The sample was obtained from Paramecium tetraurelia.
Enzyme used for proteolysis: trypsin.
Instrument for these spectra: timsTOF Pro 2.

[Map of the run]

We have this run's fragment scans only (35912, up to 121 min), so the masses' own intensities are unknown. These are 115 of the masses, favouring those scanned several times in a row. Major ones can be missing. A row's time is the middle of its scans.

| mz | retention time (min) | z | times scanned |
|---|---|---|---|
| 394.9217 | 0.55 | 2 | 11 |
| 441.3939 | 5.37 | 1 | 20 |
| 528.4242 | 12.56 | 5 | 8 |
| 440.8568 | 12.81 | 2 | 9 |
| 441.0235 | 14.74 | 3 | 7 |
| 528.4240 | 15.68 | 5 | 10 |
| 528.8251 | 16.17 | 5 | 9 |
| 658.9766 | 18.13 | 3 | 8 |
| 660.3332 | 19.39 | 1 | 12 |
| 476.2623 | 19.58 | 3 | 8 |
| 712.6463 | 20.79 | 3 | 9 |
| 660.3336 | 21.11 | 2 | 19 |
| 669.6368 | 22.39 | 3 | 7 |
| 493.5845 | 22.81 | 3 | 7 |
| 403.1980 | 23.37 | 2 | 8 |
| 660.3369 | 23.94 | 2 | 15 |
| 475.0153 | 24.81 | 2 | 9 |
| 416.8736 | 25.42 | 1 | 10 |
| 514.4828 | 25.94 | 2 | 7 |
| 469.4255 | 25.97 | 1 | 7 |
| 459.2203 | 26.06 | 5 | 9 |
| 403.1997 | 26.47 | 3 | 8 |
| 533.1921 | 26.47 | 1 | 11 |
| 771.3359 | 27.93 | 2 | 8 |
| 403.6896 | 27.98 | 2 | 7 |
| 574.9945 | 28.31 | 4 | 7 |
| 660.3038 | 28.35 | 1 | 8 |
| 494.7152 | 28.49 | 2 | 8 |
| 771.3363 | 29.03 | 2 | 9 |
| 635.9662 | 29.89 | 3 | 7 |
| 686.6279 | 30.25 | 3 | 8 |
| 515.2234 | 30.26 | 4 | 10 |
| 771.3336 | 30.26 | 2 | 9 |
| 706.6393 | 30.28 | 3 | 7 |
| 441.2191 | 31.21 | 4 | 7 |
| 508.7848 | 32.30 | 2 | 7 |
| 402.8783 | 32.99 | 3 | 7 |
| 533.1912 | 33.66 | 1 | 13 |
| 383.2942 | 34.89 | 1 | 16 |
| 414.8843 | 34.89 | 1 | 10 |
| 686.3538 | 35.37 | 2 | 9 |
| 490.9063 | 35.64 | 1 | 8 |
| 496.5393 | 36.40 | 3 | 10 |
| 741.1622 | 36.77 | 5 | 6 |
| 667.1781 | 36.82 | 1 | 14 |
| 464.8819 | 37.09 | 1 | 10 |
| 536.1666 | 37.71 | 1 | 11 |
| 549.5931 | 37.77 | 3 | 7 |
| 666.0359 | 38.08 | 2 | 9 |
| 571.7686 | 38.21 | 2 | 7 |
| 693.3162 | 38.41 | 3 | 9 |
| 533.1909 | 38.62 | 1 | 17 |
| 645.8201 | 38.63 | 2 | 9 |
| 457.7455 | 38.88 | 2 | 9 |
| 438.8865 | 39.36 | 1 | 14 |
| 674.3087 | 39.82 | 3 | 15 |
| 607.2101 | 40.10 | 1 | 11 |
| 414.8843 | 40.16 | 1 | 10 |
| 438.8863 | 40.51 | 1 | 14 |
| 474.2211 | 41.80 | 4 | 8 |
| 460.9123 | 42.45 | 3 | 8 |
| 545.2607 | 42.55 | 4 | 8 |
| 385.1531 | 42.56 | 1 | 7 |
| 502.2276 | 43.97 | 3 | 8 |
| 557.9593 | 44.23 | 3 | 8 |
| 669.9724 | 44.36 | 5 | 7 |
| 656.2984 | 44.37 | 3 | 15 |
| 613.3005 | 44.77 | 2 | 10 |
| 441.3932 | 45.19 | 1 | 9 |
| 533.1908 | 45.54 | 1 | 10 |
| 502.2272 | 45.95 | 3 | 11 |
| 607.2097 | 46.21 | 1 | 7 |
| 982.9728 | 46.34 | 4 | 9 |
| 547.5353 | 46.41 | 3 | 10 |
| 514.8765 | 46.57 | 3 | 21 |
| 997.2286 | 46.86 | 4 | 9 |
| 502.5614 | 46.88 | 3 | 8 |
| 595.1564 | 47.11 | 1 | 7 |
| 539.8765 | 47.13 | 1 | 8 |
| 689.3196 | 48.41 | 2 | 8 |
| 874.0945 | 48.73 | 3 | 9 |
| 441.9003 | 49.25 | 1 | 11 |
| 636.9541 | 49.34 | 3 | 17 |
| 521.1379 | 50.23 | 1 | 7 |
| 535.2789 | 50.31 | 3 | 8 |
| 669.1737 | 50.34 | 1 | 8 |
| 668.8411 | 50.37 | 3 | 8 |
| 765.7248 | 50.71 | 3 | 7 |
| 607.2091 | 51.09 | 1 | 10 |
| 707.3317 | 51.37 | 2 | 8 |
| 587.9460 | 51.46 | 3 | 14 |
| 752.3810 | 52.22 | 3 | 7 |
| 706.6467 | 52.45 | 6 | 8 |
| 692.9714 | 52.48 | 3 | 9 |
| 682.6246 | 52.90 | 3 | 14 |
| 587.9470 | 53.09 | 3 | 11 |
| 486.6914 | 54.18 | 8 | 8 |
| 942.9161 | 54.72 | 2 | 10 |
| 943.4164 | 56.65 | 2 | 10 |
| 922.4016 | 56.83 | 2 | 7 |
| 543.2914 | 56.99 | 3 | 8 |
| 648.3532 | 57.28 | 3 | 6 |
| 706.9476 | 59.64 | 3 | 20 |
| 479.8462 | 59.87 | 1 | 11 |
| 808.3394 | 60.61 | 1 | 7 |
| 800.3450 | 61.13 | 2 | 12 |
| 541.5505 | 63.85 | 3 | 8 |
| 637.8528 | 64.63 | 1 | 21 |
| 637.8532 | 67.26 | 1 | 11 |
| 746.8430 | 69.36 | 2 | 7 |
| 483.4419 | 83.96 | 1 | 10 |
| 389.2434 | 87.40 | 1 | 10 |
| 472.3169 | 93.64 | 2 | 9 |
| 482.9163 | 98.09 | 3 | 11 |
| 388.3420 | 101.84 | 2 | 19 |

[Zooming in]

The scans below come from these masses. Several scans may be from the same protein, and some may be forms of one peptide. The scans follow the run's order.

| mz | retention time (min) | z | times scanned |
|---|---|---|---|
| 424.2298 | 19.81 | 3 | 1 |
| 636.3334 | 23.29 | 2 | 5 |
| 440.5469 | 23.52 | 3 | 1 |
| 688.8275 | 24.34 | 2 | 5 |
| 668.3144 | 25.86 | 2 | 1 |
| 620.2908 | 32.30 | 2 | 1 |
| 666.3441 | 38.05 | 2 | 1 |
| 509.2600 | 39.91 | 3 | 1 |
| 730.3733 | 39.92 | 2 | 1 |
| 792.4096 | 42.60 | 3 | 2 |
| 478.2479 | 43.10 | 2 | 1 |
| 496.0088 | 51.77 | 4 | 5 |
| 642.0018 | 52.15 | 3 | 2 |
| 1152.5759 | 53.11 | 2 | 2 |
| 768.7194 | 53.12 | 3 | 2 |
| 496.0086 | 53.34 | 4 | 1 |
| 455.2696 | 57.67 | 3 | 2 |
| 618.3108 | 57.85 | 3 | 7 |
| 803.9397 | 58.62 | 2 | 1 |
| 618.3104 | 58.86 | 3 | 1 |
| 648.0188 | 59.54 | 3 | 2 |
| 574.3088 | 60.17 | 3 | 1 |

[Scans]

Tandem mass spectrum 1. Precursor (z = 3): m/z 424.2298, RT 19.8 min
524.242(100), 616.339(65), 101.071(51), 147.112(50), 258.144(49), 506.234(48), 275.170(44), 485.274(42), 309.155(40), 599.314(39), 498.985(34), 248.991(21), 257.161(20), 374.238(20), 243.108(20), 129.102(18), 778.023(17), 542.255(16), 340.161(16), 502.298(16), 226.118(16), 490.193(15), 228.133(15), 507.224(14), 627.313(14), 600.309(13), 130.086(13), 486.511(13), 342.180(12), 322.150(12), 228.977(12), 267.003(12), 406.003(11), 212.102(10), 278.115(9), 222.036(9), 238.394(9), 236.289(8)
What each peak is: y1 (147.112), y2 (275.170), y3 (374.238), y4 (502.298), y5 (616.339), b2 (212.102), b3 (340.161), b5 (542.255), y1-H2O (129.102), y1-NH3 (130.086), y2-H2O (257.161), y2-NH3 (258.144), y4-NH3 (485.274), y5-NH3 (599.314), b3-H2O (322.150), b5-H2O (524.242), PQ internal (226.118), LN internal (228.133), NQ internal (243.108), imm Q (101.071)
Interpretation: NPQTTLNQVQK
Confidence in the match: confident, 99%

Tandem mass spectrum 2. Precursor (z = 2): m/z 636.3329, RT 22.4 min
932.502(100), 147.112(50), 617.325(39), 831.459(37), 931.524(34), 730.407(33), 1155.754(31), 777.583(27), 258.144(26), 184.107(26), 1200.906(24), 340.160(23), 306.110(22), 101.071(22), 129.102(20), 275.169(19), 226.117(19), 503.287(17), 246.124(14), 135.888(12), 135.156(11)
What each peak is: y1 (147.112), y2 (275.169), y4 (503.287), y5 (617.325), y6 (730.407), y7 (831.459), y8 (932.502), b3 (340.160), y1-H2O (129.102), y2-NH3 (258.144), a2 (184.107), PQ internal (226.117), imm Q (101.071)
Interpretation: NPQTTLNQ[+0.9840]VQK
Confidence in the match: tentative, 50%
Other possibilities: NPQTTLN[+0.9840]QVQK - tentative, 40%; NPQTTLNQVQ[+0.9840]K - doubtful, 5%

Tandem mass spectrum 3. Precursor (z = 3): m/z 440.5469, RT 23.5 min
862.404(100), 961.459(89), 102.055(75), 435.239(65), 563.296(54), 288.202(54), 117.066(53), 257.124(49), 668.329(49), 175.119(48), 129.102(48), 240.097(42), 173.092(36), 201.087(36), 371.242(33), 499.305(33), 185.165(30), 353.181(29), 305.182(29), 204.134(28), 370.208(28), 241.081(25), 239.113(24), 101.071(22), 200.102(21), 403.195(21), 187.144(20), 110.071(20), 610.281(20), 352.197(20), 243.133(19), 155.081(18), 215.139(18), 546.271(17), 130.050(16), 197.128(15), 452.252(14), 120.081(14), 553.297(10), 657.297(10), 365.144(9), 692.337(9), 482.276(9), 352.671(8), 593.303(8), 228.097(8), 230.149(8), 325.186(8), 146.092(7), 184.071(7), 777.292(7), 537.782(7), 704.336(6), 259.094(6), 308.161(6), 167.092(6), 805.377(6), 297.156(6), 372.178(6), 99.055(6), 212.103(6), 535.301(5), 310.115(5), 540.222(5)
What each peak is: y1 (175.119), y2 (288.202), y3 (435.239), y4 (563.296), y5 (692.337), b2 (257.124), b3 (370.208), y3-CH4SO (371.242), y4-NH3 (546.271), b2-H2O (239.113), b2-NH3 (240.097), b3-H2O (352.197), b3-NH3 (353.181), b5-H2O (610.281), a1 (101.071), LEE internal (372.178), imm E (102.055)
Interpretation: QQLEEEQM[+15.9949]LR
Confidence in the match: confident, 99%

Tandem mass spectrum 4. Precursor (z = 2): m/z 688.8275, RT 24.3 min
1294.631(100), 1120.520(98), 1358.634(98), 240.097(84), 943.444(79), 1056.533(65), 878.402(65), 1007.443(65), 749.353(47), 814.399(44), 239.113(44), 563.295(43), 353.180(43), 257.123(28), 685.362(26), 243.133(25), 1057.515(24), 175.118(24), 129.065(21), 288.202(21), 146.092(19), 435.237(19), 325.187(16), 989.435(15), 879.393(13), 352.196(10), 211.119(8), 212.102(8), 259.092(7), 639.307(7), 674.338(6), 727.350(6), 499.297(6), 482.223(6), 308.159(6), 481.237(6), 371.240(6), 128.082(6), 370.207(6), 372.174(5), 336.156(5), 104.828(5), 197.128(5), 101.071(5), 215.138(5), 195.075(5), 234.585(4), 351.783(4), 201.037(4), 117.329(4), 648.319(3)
Against scan 3, this peptide measures about 57.02 Da heavier. Shared peaks include scan 3's b2, b3, y1, y2, y3 and y4. Shifted by that mass: that scan's y5 to 749.353.
What each peak is: y1 (175.118), y2 (288.202), y3 (435.237), y4 (563.295), y5 (749.353), y6 (878.402), y7 (1007.443), y8 (1120.520), b2 (257.123), b3 (370.207), y3-CH4SO (371.240), y4-CH4SO (499.297), y5-CH4SO (685.362), y6-CH4SO (814.399), y7-CH4SO (943.444), y7-H2O (989.435), y8-CH4SO (1056.533), b2-H2O (239.113), b2-NH3 (240.097), b3-H2O (352.196), b3-NH3 (353.180), b4-H2O (481.237), b4-NH3 (482.223), a1 (101.071), LE-CO internal (215.138), LE internal (243.133), EE internal (259.092), LEE internal (372.174)
Interpretation: QQLEEE[+57.0215]QM[+15.9949]LR
Confidence in the match: leaning, 75%
Other possibilities: none of these - doubtful, 25%

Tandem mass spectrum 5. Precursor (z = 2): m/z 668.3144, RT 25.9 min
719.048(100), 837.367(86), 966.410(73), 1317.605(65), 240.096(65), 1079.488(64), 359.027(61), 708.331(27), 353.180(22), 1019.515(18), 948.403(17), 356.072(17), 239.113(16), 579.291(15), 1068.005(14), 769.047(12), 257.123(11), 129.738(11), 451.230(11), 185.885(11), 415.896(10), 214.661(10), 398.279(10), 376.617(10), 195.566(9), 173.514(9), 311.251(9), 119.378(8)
Relative to scan 3, the neutral mass is about 16.00 Da heavier. Shared peaks include scan 3's b2. Shifted by that mass: scan 3's y3 to 451.230, y4 to 579.291, y5 to 708.331.
What each peak is: y3 (451.230), y4 (579.291), y5 (708.331), y6 (837.367), y7 (966.410), y8 (1079.488), b2 (257.123), y7-H2O (948.403), b2-H2O (239.113), b2-NH3 (240.096), b3-NH3 (353.180)
Interpretation: QQLEEEQM[+31.9898]LR
Confidence in the match: fairly confident, 85%
Other possibilities: none of these - doubtful, 15%

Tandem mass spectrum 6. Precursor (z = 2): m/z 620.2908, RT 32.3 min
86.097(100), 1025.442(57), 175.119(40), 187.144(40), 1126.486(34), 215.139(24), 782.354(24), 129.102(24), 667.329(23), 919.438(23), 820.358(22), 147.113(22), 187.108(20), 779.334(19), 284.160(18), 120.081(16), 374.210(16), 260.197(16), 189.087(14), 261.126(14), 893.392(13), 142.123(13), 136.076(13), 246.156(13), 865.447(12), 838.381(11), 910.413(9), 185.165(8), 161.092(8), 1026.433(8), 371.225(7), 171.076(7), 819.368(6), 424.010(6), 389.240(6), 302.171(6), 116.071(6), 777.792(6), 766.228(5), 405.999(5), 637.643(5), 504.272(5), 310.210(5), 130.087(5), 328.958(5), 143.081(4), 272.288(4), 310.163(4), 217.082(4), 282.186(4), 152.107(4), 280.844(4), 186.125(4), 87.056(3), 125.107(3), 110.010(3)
What each peak is: y1 (147.113), y2 (260.197), y3 (389.240), y4 (504.272), y5 (667.329), y6 (782.354), y7 (910.413), y8 (1025.442), y9 (1126.486), b2 (215.139), y1-H2O (129.102), y1-NH3 (130.087), y3-H2O (371.225), y7-NH3 (893.392), a2 (187.144), a3 (302.171), TD-CO internal (189.087), TD internal (217.082), imm L/I (86.097), imm Y (136.076)
Interpretation: LTDQDYDEIK
Confidence in the match: confident, 99%

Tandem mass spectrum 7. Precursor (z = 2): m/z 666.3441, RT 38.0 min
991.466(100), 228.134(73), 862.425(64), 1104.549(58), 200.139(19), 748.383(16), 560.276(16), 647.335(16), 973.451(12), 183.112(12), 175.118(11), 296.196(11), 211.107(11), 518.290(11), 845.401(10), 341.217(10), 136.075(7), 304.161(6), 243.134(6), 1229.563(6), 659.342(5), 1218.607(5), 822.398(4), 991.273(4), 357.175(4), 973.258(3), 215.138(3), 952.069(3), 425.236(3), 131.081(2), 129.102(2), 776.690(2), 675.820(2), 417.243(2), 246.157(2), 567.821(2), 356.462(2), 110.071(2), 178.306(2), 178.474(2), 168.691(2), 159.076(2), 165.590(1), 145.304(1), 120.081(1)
What each peak is: y1 (175.118), y2 (304.161), y3 (417.243), y4 (518.290), y5 (647.335), y6 (748.383), y7 (862.425), y8 (991.466), y9 (1104.549), y10 (1218.607), b2 (228.134), b3 (341.217), y7-NH3 (845.401), y8-H2O (973.451), b2-NH3 (211.107), a2 (200.139), TI internal (215.138), IE internal (243.134), NIE internal (357.175)
Interpretation: LNIENTETIER
Confidence in the match: confident, 99%

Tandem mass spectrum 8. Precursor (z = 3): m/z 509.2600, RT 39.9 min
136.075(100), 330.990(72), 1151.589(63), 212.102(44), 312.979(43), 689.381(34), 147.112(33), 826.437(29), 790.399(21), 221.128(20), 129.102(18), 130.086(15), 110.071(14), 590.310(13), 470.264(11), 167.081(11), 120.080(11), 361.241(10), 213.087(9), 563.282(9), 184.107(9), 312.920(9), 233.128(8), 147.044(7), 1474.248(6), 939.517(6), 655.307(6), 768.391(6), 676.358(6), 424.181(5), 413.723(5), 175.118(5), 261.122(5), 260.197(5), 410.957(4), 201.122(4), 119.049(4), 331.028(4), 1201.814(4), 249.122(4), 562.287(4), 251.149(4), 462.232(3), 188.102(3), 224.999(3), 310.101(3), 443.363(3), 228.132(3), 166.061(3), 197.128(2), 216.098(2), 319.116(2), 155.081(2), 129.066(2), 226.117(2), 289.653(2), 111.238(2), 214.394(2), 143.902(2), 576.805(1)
What each peak is: y1 (147.112), y2 (260.197), y3 (361.241), y5 (590.310), y6 (689.381), y7 (826.437), y7++ (413.723), y8 (939.517), y8++ (470.264), y10 (1151.589), b2 (261.122), y1-H2O (129.102), y1-NH3 (130.086), a2 (233.128), PN-CO internal (184.107), PN internal (212.102), PD internal (213.087), IH internal (251.149), PNPD internal (424.181), imm H (110.071), imm Y (136.075)
Interpretation: YPNPDIHVNDTLK
Confidence in the match: confident, 99%

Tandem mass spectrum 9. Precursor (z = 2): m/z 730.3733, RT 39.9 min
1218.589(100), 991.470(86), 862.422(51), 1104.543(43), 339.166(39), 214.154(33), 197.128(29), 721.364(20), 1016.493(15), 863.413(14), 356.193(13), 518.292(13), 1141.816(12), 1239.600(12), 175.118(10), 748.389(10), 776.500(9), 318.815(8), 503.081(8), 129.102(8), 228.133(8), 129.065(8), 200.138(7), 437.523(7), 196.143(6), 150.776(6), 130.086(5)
Against scan 7, this peptide measures about 128.06 Da heavier. The peaks in common include that scan's y1, y4, y6, y7, y8, y9 and y10. Shifted by that mass: scan 7's b2 to 356.193 (b3 here).
What each peak is: y1 (175.118), y4 (518.292), y6 (748.389), y7 (862.422), y8 (991.470), y9 (1104.543), y10 (1218.589), b3 (356.193), b3-NH3 (339.166), a2 (214.154), precursor-H2O++ (721.364), LN-CO internal (200.138), LN internal (228.133)
Interpretation: QLNIENTETIER
Confidence in the match: confident, 99%

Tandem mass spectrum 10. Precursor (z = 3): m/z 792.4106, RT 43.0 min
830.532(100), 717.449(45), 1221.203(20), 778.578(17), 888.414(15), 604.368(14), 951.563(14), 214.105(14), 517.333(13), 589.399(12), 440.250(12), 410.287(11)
What each peak is: y5 (517.333), y6 (604.368), y7 (717.449), y8 (830.532), b8 (888.414)
Interpretation: KNNTTTNNNTNNDVIISGSILK
Confidence in the match: tentative, 60%
Other possibilities: none of these - tentative, 40%

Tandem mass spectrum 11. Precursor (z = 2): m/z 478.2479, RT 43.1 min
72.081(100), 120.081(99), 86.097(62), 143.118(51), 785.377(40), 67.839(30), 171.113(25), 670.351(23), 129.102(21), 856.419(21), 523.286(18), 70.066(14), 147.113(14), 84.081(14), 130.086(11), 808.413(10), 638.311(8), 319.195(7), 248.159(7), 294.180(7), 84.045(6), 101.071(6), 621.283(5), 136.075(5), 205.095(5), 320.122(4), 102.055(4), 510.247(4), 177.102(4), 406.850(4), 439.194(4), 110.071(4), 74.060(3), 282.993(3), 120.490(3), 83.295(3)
What each peak is: y1 (147.113), y2 (248.159), y3 (319.195), y5 (523.286), y6 (670.351), y7 (785.377), y8 (856.419), b2 (171.113), y1-H2O (129.102), y1-NH3 (130.086), a2 (143.118), FG-CO internal (177.102), FG internal (205.095), DFG internal (320.122), imm V (72.081), imm T (74.060), imm K-NH3 (84.081), imm F (120.081)
Interpretation: VADFGFATK
Confidence in the match: confident, 99%

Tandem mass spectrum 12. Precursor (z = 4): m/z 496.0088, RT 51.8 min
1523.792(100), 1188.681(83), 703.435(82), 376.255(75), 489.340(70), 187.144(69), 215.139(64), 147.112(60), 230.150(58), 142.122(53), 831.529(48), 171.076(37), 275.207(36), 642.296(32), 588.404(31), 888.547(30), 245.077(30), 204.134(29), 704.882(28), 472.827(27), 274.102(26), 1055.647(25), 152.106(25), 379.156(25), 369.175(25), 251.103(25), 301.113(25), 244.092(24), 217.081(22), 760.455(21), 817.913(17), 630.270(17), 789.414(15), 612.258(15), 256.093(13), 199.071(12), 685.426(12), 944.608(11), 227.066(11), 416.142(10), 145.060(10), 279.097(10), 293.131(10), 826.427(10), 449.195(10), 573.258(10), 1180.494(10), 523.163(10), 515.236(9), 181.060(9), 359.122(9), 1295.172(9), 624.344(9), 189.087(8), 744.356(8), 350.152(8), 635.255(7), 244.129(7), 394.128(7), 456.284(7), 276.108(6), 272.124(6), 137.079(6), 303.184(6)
What each peak is: y1 (147.112), y2 (275.207), y3 (376.255), y4 (489.340), y5 (588.404), y6 (703.435), y7 (831.529), y8 (944.608), y10 (1188.681), b2 (215.139), b5 (630.270), y6-H2O (685.426), y9-H2O (1055.647), b3-H2O (369.175), b5-H2O (612.258), a2 (187.144), DE-CO internal (217.081), DE-H2O internal (227.066), TK internal (230.150), QD internal (244.092), KD internal (244.129), DE internal (245.077), DY-CO internal (251.103), TD[+57.0215]-H2O internal (256.093), TD[+57.0215] internal (274.102), DY internal (279.097), D[+57.0215]Q internal (301.113), D[+57.0215]QD internal (416.142), IKDV internal (456.284), DYDE internal (523.163)
Interpretation: LTD[+57.0215]QDYDEIKDVLTKK
Confidence in the match: tentative, 55%
Other possibilities: LTDQD[+57.0215]YDEIKDVLTKK - doubtful, 15%; none of these - doubtful, 30%

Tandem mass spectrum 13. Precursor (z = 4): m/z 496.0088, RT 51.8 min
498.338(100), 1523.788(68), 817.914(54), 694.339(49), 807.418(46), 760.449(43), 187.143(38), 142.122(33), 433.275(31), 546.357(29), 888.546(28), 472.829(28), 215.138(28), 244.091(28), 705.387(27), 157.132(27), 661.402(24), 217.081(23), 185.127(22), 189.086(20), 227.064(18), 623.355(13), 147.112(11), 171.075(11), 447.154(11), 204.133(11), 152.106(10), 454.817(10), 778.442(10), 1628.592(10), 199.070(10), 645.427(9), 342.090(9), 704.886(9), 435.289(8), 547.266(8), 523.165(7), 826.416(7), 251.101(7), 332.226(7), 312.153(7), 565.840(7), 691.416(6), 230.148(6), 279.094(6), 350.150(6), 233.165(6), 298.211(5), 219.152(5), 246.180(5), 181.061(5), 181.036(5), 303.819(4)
Compared with scan 6, this peptide measures about 741.44 Da heavier. Recurring here: scan 6's b2 and y1. Shifted by that mass: that scan's y6 to 1523.788 (y12 here).
What each peak is: y1 (147.112), y2 (332.226), y3 (433.275), y4 (546.357), y5 (645.427), y6 (760.449), y7 (888.546), y9++ (565.840), y10++ (623.355), y11++ (704.886), y12 (1523.788), y13++ (826.416), b2 (215.138), y13-NH3++ (817.914), b3-H2O (312.153), a2 (187.143), DYDE internal (523.165)
Interpretation: LTDQDYDEIKDVLTK[+57.0215]K
Confidence in the match: leaning, 65%
Other possibilities: LTDQDYDEIKDVLTKK[+57.0215] - doubtful, 10%; none of these - doubtful, 25%

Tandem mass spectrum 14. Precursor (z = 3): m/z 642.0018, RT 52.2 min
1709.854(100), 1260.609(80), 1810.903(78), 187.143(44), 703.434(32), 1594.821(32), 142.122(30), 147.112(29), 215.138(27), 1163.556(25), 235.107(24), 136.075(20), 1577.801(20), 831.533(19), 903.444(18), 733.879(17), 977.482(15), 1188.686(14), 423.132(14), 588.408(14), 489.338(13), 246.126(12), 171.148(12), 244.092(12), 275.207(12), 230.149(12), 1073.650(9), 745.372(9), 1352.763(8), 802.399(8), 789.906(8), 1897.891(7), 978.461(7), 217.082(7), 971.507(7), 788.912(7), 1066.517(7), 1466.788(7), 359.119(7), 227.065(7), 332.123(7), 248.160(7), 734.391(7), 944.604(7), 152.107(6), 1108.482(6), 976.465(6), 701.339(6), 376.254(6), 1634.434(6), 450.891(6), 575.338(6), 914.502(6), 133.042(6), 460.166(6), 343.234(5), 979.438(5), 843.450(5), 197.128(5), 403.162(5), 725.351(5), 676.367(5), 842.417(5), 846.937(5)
Compared with scan 6, this peptide measures about 684.42 Da heavier. Shared peaks include that scan's b2 and y1. Moved by the same mass: scan 6's y2 to 944.604 (y8 here), y3 to 1073.650 (y9 here), y4 to 1188.686 (y10 here), y6 to 1466.788 (y12 here), y7 to 1594.821 (y13 here).
What each peak is: y1 (147.112), y2 (275.207), y3 (376.254), y4 (489.338), y5 (588.408), y6 (703.434), y7 (831.533), y8 (944.604), y9 (1073.650), y10 (1188.686), y11++ (676.367), y12 (1466.788), y12++ (733.879), y13 (1594.821), y14 (1709.854), y15 (1810.903), b2 (215.138), y13-NH3 (1577.801), y13-H2O++ (788.912), b2-H2O (197.128), a2 (187.143), TD internal (217.082), TK internal (230.149), DQ internal (244.092), LTK internal (343.234), DQD internal (359.119), TDQD internal (460.166), imm Y (136.075)
Interpretation: LTDQDYDEIKDVLTKK
Confidence in the match: confident, 99%

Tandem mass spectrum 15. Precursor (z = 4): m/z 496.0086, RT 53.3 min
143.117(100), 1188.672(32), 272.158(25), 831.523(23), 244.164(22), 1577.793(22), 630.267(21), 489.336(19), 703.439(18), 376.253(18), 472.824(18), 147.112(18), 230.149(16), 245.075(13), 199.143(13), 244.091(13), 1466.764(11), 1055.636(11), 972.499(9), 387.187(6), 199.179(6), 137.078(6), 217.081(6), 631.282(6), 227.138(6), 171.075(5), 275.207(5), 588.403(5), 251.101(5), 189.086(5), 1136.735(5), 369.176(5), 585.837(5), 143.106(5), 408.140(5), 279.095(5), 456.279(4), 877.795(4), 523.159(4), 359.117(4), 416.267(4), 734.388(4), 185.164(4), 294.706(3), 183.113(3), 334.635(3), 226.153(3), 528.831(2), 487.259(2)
Relative to scan 14, the neutral mass is about 57.02 Da heavier. Shared peaks include scan 14's y2, y3, y4, y5, y6, y7, y10 and y12. Moved by the same mass: that scan's b2 to 272.158.
What each peak is: y1 (147.112), y2 (275.207), y3 (376.253), y4 (489.336), y5 (588.403), y5++ (294.706), y6 (703.439), y7 (831.523), y7++ (416.267), y10 (1188.672), y12 (1466.764), b2 (272.158), b3 (387.187), b5 (630.267), y9-H2O (1055.636), y10-H2O++ (585.837), y13-NH3 (1577.793), b3-H2O (369.176), b10-NH3++ (631.282), a1 (143.117), a2 (244.164), TD-CO internal (189.086), TD internal (217.081), TK internal (230.149), DQ internal (244.091), DE internal (245.075), DY-CO internal (251.101), DY internal (279.095), DQD internal (359.117), YDE internal (408.140), IKDV internal (456.279)
Interpretation: [+57.0215]-LTDQDYDEIKDVLTKK
Confidence in the match: tentative, 60%
Other possibilities: LTD[+57.0215]QDYDEIKDVLTKK - doubtful, 5%; none of these - doubtful, 35%

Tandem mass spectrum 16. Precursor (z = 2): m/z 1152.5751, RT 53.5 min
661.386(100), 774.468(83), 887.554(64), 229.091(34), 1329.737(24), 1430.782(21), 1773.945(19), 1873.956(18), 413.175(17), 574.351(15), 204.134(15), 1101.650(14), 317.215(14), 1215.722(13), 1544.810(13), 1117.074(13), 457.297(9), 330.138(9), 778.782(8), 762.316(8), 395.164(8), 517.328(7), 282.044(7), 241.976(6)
What each peak is: none
Interpretation: no reliable match

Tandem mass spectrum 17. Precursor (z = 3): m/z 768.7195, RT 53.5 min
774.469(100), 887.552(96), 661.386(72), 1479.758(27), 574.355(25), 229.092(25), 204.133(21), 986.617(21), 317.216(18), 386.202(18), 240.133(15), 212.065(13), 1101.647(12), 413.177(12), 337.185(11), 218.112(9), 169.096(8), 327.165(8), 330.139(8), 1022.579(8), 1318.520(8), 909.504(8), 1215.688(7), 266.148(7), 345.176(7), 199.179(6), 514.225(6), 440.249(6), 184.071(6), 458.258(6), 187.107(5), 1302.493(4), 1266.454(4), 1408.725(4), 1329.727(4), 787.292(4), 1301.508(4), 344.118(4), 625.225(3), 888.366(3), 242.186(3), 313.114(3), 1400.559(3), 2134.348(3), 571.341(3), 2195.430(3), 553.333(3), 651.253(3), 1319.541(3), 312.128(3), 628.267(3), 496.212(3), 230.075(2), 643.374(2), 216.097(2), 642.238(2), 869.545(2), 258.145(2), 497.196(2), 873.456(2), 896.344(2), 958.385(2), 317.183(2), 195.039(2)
What each peak is: none
Interpretation: none found

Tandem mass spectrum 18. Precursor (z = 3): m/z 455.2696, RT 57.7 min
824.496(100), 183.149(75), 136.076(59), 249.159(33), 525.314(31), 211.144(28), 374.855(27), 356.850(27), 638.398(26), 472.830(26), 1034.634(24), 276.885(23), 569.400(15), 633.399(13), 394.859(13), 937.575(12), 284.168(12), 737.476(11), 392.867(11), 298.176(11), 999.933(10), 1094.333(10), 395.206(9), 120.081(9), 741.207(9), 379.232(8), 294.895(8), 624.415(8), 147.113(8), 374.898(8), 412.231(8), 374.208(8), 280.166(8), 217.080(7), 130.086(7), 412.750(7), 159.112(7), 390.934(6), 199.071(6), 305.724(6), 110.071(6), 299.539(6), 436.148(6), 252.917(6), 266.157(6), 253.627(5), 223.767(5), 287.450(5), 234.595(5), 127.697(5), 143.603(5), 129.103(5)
What each peak is: y1 (147.113), y2 (284.168), y3 (412.231), y4 (525.314), y5 (638.398), y6 (737.476), y7 (824.496), y7++ (412.750), y8 (937.575), y9 (1034.634), b2 (217.080), y1-H2O (129.103), y1-NH3 (130.086), y3-NH3 (395.206), b2-H2O (199.071), SIP-H2O internal (280.166), SIP internal (298.176), imm H (110.071)
Interpretation: ESIPLSVILQHK
Confidence in the match: confident, 99%

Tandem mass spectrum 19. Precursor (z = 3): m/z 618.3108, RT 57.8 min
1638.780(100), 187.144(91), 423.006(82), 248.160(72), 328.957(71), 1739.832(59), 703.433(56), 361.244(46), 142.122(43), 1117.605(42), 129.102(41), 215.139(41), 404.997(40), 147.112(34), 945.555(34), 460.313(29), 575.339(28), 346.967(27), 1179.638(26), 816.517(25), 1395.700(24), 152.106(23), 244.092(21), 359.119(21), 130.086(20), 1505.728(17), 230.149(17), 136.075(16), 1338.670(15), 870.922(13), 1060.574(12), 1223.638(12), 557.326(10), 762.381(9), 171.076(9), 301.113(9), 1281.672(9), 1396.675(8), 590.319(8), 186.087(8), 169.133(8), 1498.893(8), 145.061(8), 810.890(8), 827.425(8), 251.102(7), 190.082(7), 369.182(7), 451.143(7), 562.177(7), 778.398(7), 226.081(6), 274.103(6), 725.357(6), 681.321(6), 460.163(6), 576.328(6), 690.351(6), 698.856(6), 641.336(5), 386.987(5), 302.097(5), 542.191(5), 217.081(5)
Against scan 14, the neutral mass is about 71.07 Da lighter. Shared peaks include that scan's b2 and y1. Moved by the same mass: that scan's y10 to 1117.605 (y9 here), y12 to 1395.700 (y11 here), y14 to 1638.780 (y13 here), y15 to 1739.832 (y14 here).
What each peak is: y1 (147.112), y2 (248.160), y3 (361.244), y4 (460.313), y5 (575.339), y6 (703.433), y7 (816.517), y8 (945.555), y9 (1117.605), y11 (1395.700), y12++ (762.381), y13 (1638.780), y14 (1739.832), b2 (215.139), y1-H2O (129.102), y1-NH3 (130.086), y2-H2O (230.149), y5-H2O (557.326), y13-H2O++ (810.890), a2 (187.144), TD internal (217.081), DQ internal (244.092), D[+57.0215]E-CO internal (274.103), D[+57.0215]E internal (302.097), DQD internal (359.119), DYD[+57.0215] internal (451.143), TDQD internal (460.163), imm Y (136.075)
Interpretation: LTDQDYD[+57.0215]EIKDVLTK
Confidence in the match: tentative, 55%
Other possibilities: LTDQD[+57.0215]YDEIKDVLTK - doubtful, 15%; none of these - doubtful, 30%

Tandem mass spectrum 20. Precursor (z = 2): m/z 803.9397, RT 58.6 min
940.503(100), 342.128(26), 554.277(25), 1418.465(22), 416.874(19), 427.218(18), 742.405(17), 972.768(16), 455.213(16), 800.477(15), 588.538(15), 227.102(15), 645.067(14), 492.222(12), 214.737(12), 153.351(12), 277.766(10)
What each peak is: y6 (742.405), y8 (940.503), b2 (227.102), b3 (342.128), b4 (455.213), b5 (554.277), a4 (427.218)
Interpretation: PEDIVIPTPIQEQK
Confidence in the match: fairly confident, 90%

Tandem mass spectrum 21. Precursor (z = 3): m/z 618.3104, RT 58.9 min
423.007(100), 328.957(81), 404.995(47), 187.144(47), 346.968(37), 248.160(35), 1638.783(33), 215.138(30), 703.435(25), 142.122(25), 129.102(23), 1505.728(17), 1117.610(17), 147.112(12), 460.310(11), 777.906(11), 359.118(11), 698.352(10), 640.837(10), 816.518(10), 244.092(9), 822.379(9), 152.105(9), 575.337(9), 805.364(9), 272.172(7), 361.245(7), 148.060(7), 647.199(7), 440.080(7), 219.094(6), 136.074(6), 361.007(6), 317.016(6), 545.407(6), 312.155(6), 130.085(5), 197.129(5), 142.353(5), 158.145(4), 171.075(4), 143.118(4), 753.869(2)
What each peak is: y1 (147.112), y2 (248.160), y3 (361.245), y4 (460.310), y5 (575.337), y6 (703.435), y7 (816.518), y9 (1117.610), y10++ (640.837), y11++ (698.352), y13 (1638.783), b2 (215.138), y1-H2O (129.102), y1-NH3 (130.085), y12-H2O (1505.728), y12-NH3++ (753.869), b2-H2O (197.129), b3-H2O (312.155), a2 (187.144), DQ internal (244.092), DQD internal (359.118), imm Y (136.074)
Interpretation: LTDQDYD[+57.0215]EIKDVLTK
Confidence in the match: tentative, 40%
Other possibilities: LTDQDYDE[+57.0215]IKDVLTK - doubtful, 35%; none of these - doubtful, 25%

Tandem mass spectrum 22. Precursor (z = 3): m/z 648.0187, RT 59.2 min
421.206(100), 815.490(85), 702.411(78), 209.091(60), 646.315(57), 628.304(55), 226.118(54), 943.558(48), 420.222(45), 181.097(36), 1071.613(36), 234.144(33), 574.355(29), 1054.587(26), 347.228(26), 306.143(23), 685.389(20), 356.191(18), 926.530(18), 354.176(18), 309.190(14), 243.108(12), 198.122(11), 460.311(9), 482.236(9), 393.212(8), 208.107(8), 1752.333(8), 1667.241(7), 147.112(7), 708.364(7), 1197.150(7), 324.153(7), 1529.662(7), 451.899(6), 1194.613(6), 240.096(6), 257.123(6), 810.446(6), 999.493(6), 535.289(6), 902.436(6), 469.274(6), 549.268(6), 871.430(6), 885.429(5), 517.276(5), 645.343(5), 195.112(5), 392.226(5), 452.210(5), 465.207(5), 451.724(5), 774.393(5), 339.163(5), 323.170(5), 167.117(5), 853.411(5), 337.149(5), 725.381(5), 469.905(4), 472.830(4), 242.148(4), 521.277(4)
What each peak is: y1 (147.112), y2 (234.144), y3 (347.228), y4 (460.311), y5 (574.355), y6 (702.411), y7 (815.490), y8 (943.558), y9 (1071.613), y14++ (810.446), b2 (226.118), b3 (323.170), b4 (420.222), b5 (517.276), b6 (646.315), b8 (871.430), b9 (999.493), y6-NH3 (685.389), y8-NH3 (926.530), y9-NH3 (1054.587), b2-H2O (208.107), b2-NH3 (209.091), b3-NH3 (306.143), b6-H2O (628.304), b8-H2O (853.411), a2 (198.122), a4 (392.226), PP-CO internal (167.117), PP internal (195.112), QI internal (242.148), QN internal (243.108), QQ internal (257.123), PPQ[+0.9840] internal (324.153), PQQ internal (354.176), IQN internal (356.191), PPPQ[+0.9840] internal (421.206), PQ[+0.9840]PQ internal (452.210), IQNI internal (469.274), PQQQ internal (482.236), PPQ[+0.9840]PQ internal (549.268)
Interpretation: QPPPPQ[+0.9840]PQQQIQNILSK
Confidence in the match: fairly confident, 85%
Other possibilities: QPPPPQPQ[+0.9840]QQIQNILSK - doubtful, 10%

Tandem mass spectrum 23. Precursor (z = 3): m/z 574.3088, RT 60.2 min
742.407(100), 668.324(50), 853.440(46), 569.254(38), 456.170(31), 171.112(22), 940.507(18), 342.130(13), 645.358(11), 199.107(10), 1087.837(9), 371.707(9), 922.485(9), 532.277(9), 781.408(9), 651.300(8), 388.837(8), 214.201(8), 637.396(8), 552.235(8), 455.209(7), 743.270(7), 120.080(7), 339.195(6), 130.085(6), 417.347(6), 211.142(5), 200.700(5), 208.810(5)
Compared with scan 20, this peptide measures about 114.04 Da heavier. Shared peaks include that scan's y6 and y8. Moved by the same mass: that scan's b3 to 456.170 (b4 here), b4 to 569.254 (b5 here), b5 to 668.324 (b6 here).
What each peak is: y4 (532.277), y5 (645.358), y6 (742.407), y6++ (371.707), y8 (940.507), b4 (456.170), b5 (569.254), b6 (668.324), b7 (781.408), y1-NH3 (130.085), y8-H2O (922.485), b5-NH3 (552.235), b6-NH3 (651.300), PT-CO internal (171.112), PT internal (199.107), IP internal (211.142), PED internal (342.130), PEDI internal (455.209)
Interpretation: NPEDIVIPTPIQEQK
Confidence in the match: confident, 99%

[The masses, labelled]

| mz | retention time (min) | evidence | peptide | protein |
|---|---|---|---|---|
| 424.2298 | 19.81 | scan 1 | NPQTTLNQVQK | PiggyBac transposable element-derived protein domain-containing protein (A0D1N4) |
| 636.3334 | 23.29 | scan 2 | NPQTTLNQ[+0.9840]VQK (site uncertain) | PiggyBac transposable element-derived protein domain-containing protein (A0D1N4) |
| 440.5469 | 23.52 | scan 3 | QQLEEEQM[+15.9949]LR | PiggyBac transposable element-derived protein domain-containing protein (A0D1N4) |
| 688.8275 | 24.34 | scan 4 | QQLEEE[+57.0215]QM[+15.9949]LR (uncertain) | PiggyBac transposable element-derived protein domain-containing protein (A0D1N4), if the peptide is right |
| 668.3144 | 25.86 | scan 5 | QQLEEEQM[+31.9898]LR | PiggyBac transposable element-derived protein domain-containing protein (A0D1N4) |
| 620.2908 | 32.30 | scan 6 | LTDQDYDEIK | PiggyBac transposable element-derived protein domain-containing protein (A0D1N4) |
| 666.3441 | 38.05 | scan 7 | LNIENTETIER | PiggyBac transposable element-derived protein domain-containing protein (A0D1N4) |
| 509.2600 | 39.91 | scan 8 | YPNPDIHVNDTLK | 40S ribosomal protein S4 (A0BDD1) |
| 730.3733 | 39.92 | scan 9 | QLNIENTETIER | PiggyBac transposable element-derived protein domain-containing protein (A0D1N4) |
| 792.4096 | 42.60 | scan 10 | KNNTTTNNNTNNDVIISGSILK (uncertain) | PiggyBac transposable element-derived protein domain-containing protein (A0D1N4), if the peptide is right |
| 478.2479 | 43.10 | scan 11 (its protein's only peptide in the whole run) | VADFGFATK | Uncharacterized protein (A0CDD7) (rests on one peptide) |
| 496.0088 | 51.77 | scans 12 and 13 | LTDQDYDEIKDVLTK[+57.0215]K (uncertain) | PiggyBac transposable element-derived protein domain-containing protein (A0D1N4), if the peptide is right |
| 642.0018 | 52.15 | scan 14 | LTDQDYDEIKDVLTKK | PiggyBac transposable element-derived protein domain-containing protein (A0D1N4) |
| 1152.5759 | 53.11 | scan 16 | no label | - |
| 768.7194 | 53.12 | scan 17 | no label | - |
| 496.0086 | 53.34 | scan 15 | [+57.0215]-LTDQDYDEIKDVLTKK (uncertain) | PiggyBac transposable element-derived protein domain-containing protein (A0D1N4), if the peptide is right |
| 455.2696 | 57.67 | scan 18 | ESIPLSVILQHK | 40S ribosomal protein S4 (A0BDD1) |
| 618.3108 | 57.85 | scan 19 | LTDQDYD[+57.0215]EIKDVLTK (uncertain) | PiggyBac transposable element-derived protein domain-containing protein (A0D1N4), if the peptide is right |
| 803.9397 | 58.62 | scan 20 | PEDIVIPTPIQEQK | PiggyBac transposable element-derived protein domain-containing protein (A0D1N4) |
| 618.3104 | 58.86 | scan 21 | LTDQDYD[+57.0215]EIKDVLTK (only a guess) | PiggyBac transposable element-derived protein domain-containing protein (A0D1N4), if the peptide is right |
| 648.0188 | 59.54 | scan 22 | QPPPPQ[+0.9840]PQQQIQNILSK (site uncertain) | PiggyBac transposable element-derived protein domain-containing protein (A0D1N4) |
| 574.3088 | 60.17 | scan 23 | NPEDIVIPTPIQEQK | PiggyBac transposable element-derived protein domain-containing protein (A0D1N4) |

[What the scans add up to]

- Scans 1, 2, 3, 5, 6, 7, 9, 14, 20, 22 and 23: 9 peptides of PiggyBac transposable element-derived protein domain-containing protein (GSPATT00012475001, A0D1N4). These scans cover residues 24-38, 52-73, 95-110, 148-158 and 244-260 of its 1085 residues. Scans 4, 10, 12, 13, 15, 19 and 21 may belong here too.
- Scans 8 and 18: 2 peptides of 40S ribosomal protein S4 (GSPATT00027576001, A0BDD1). These scans cover residues 67-78 and 178-190 of its 292 residues.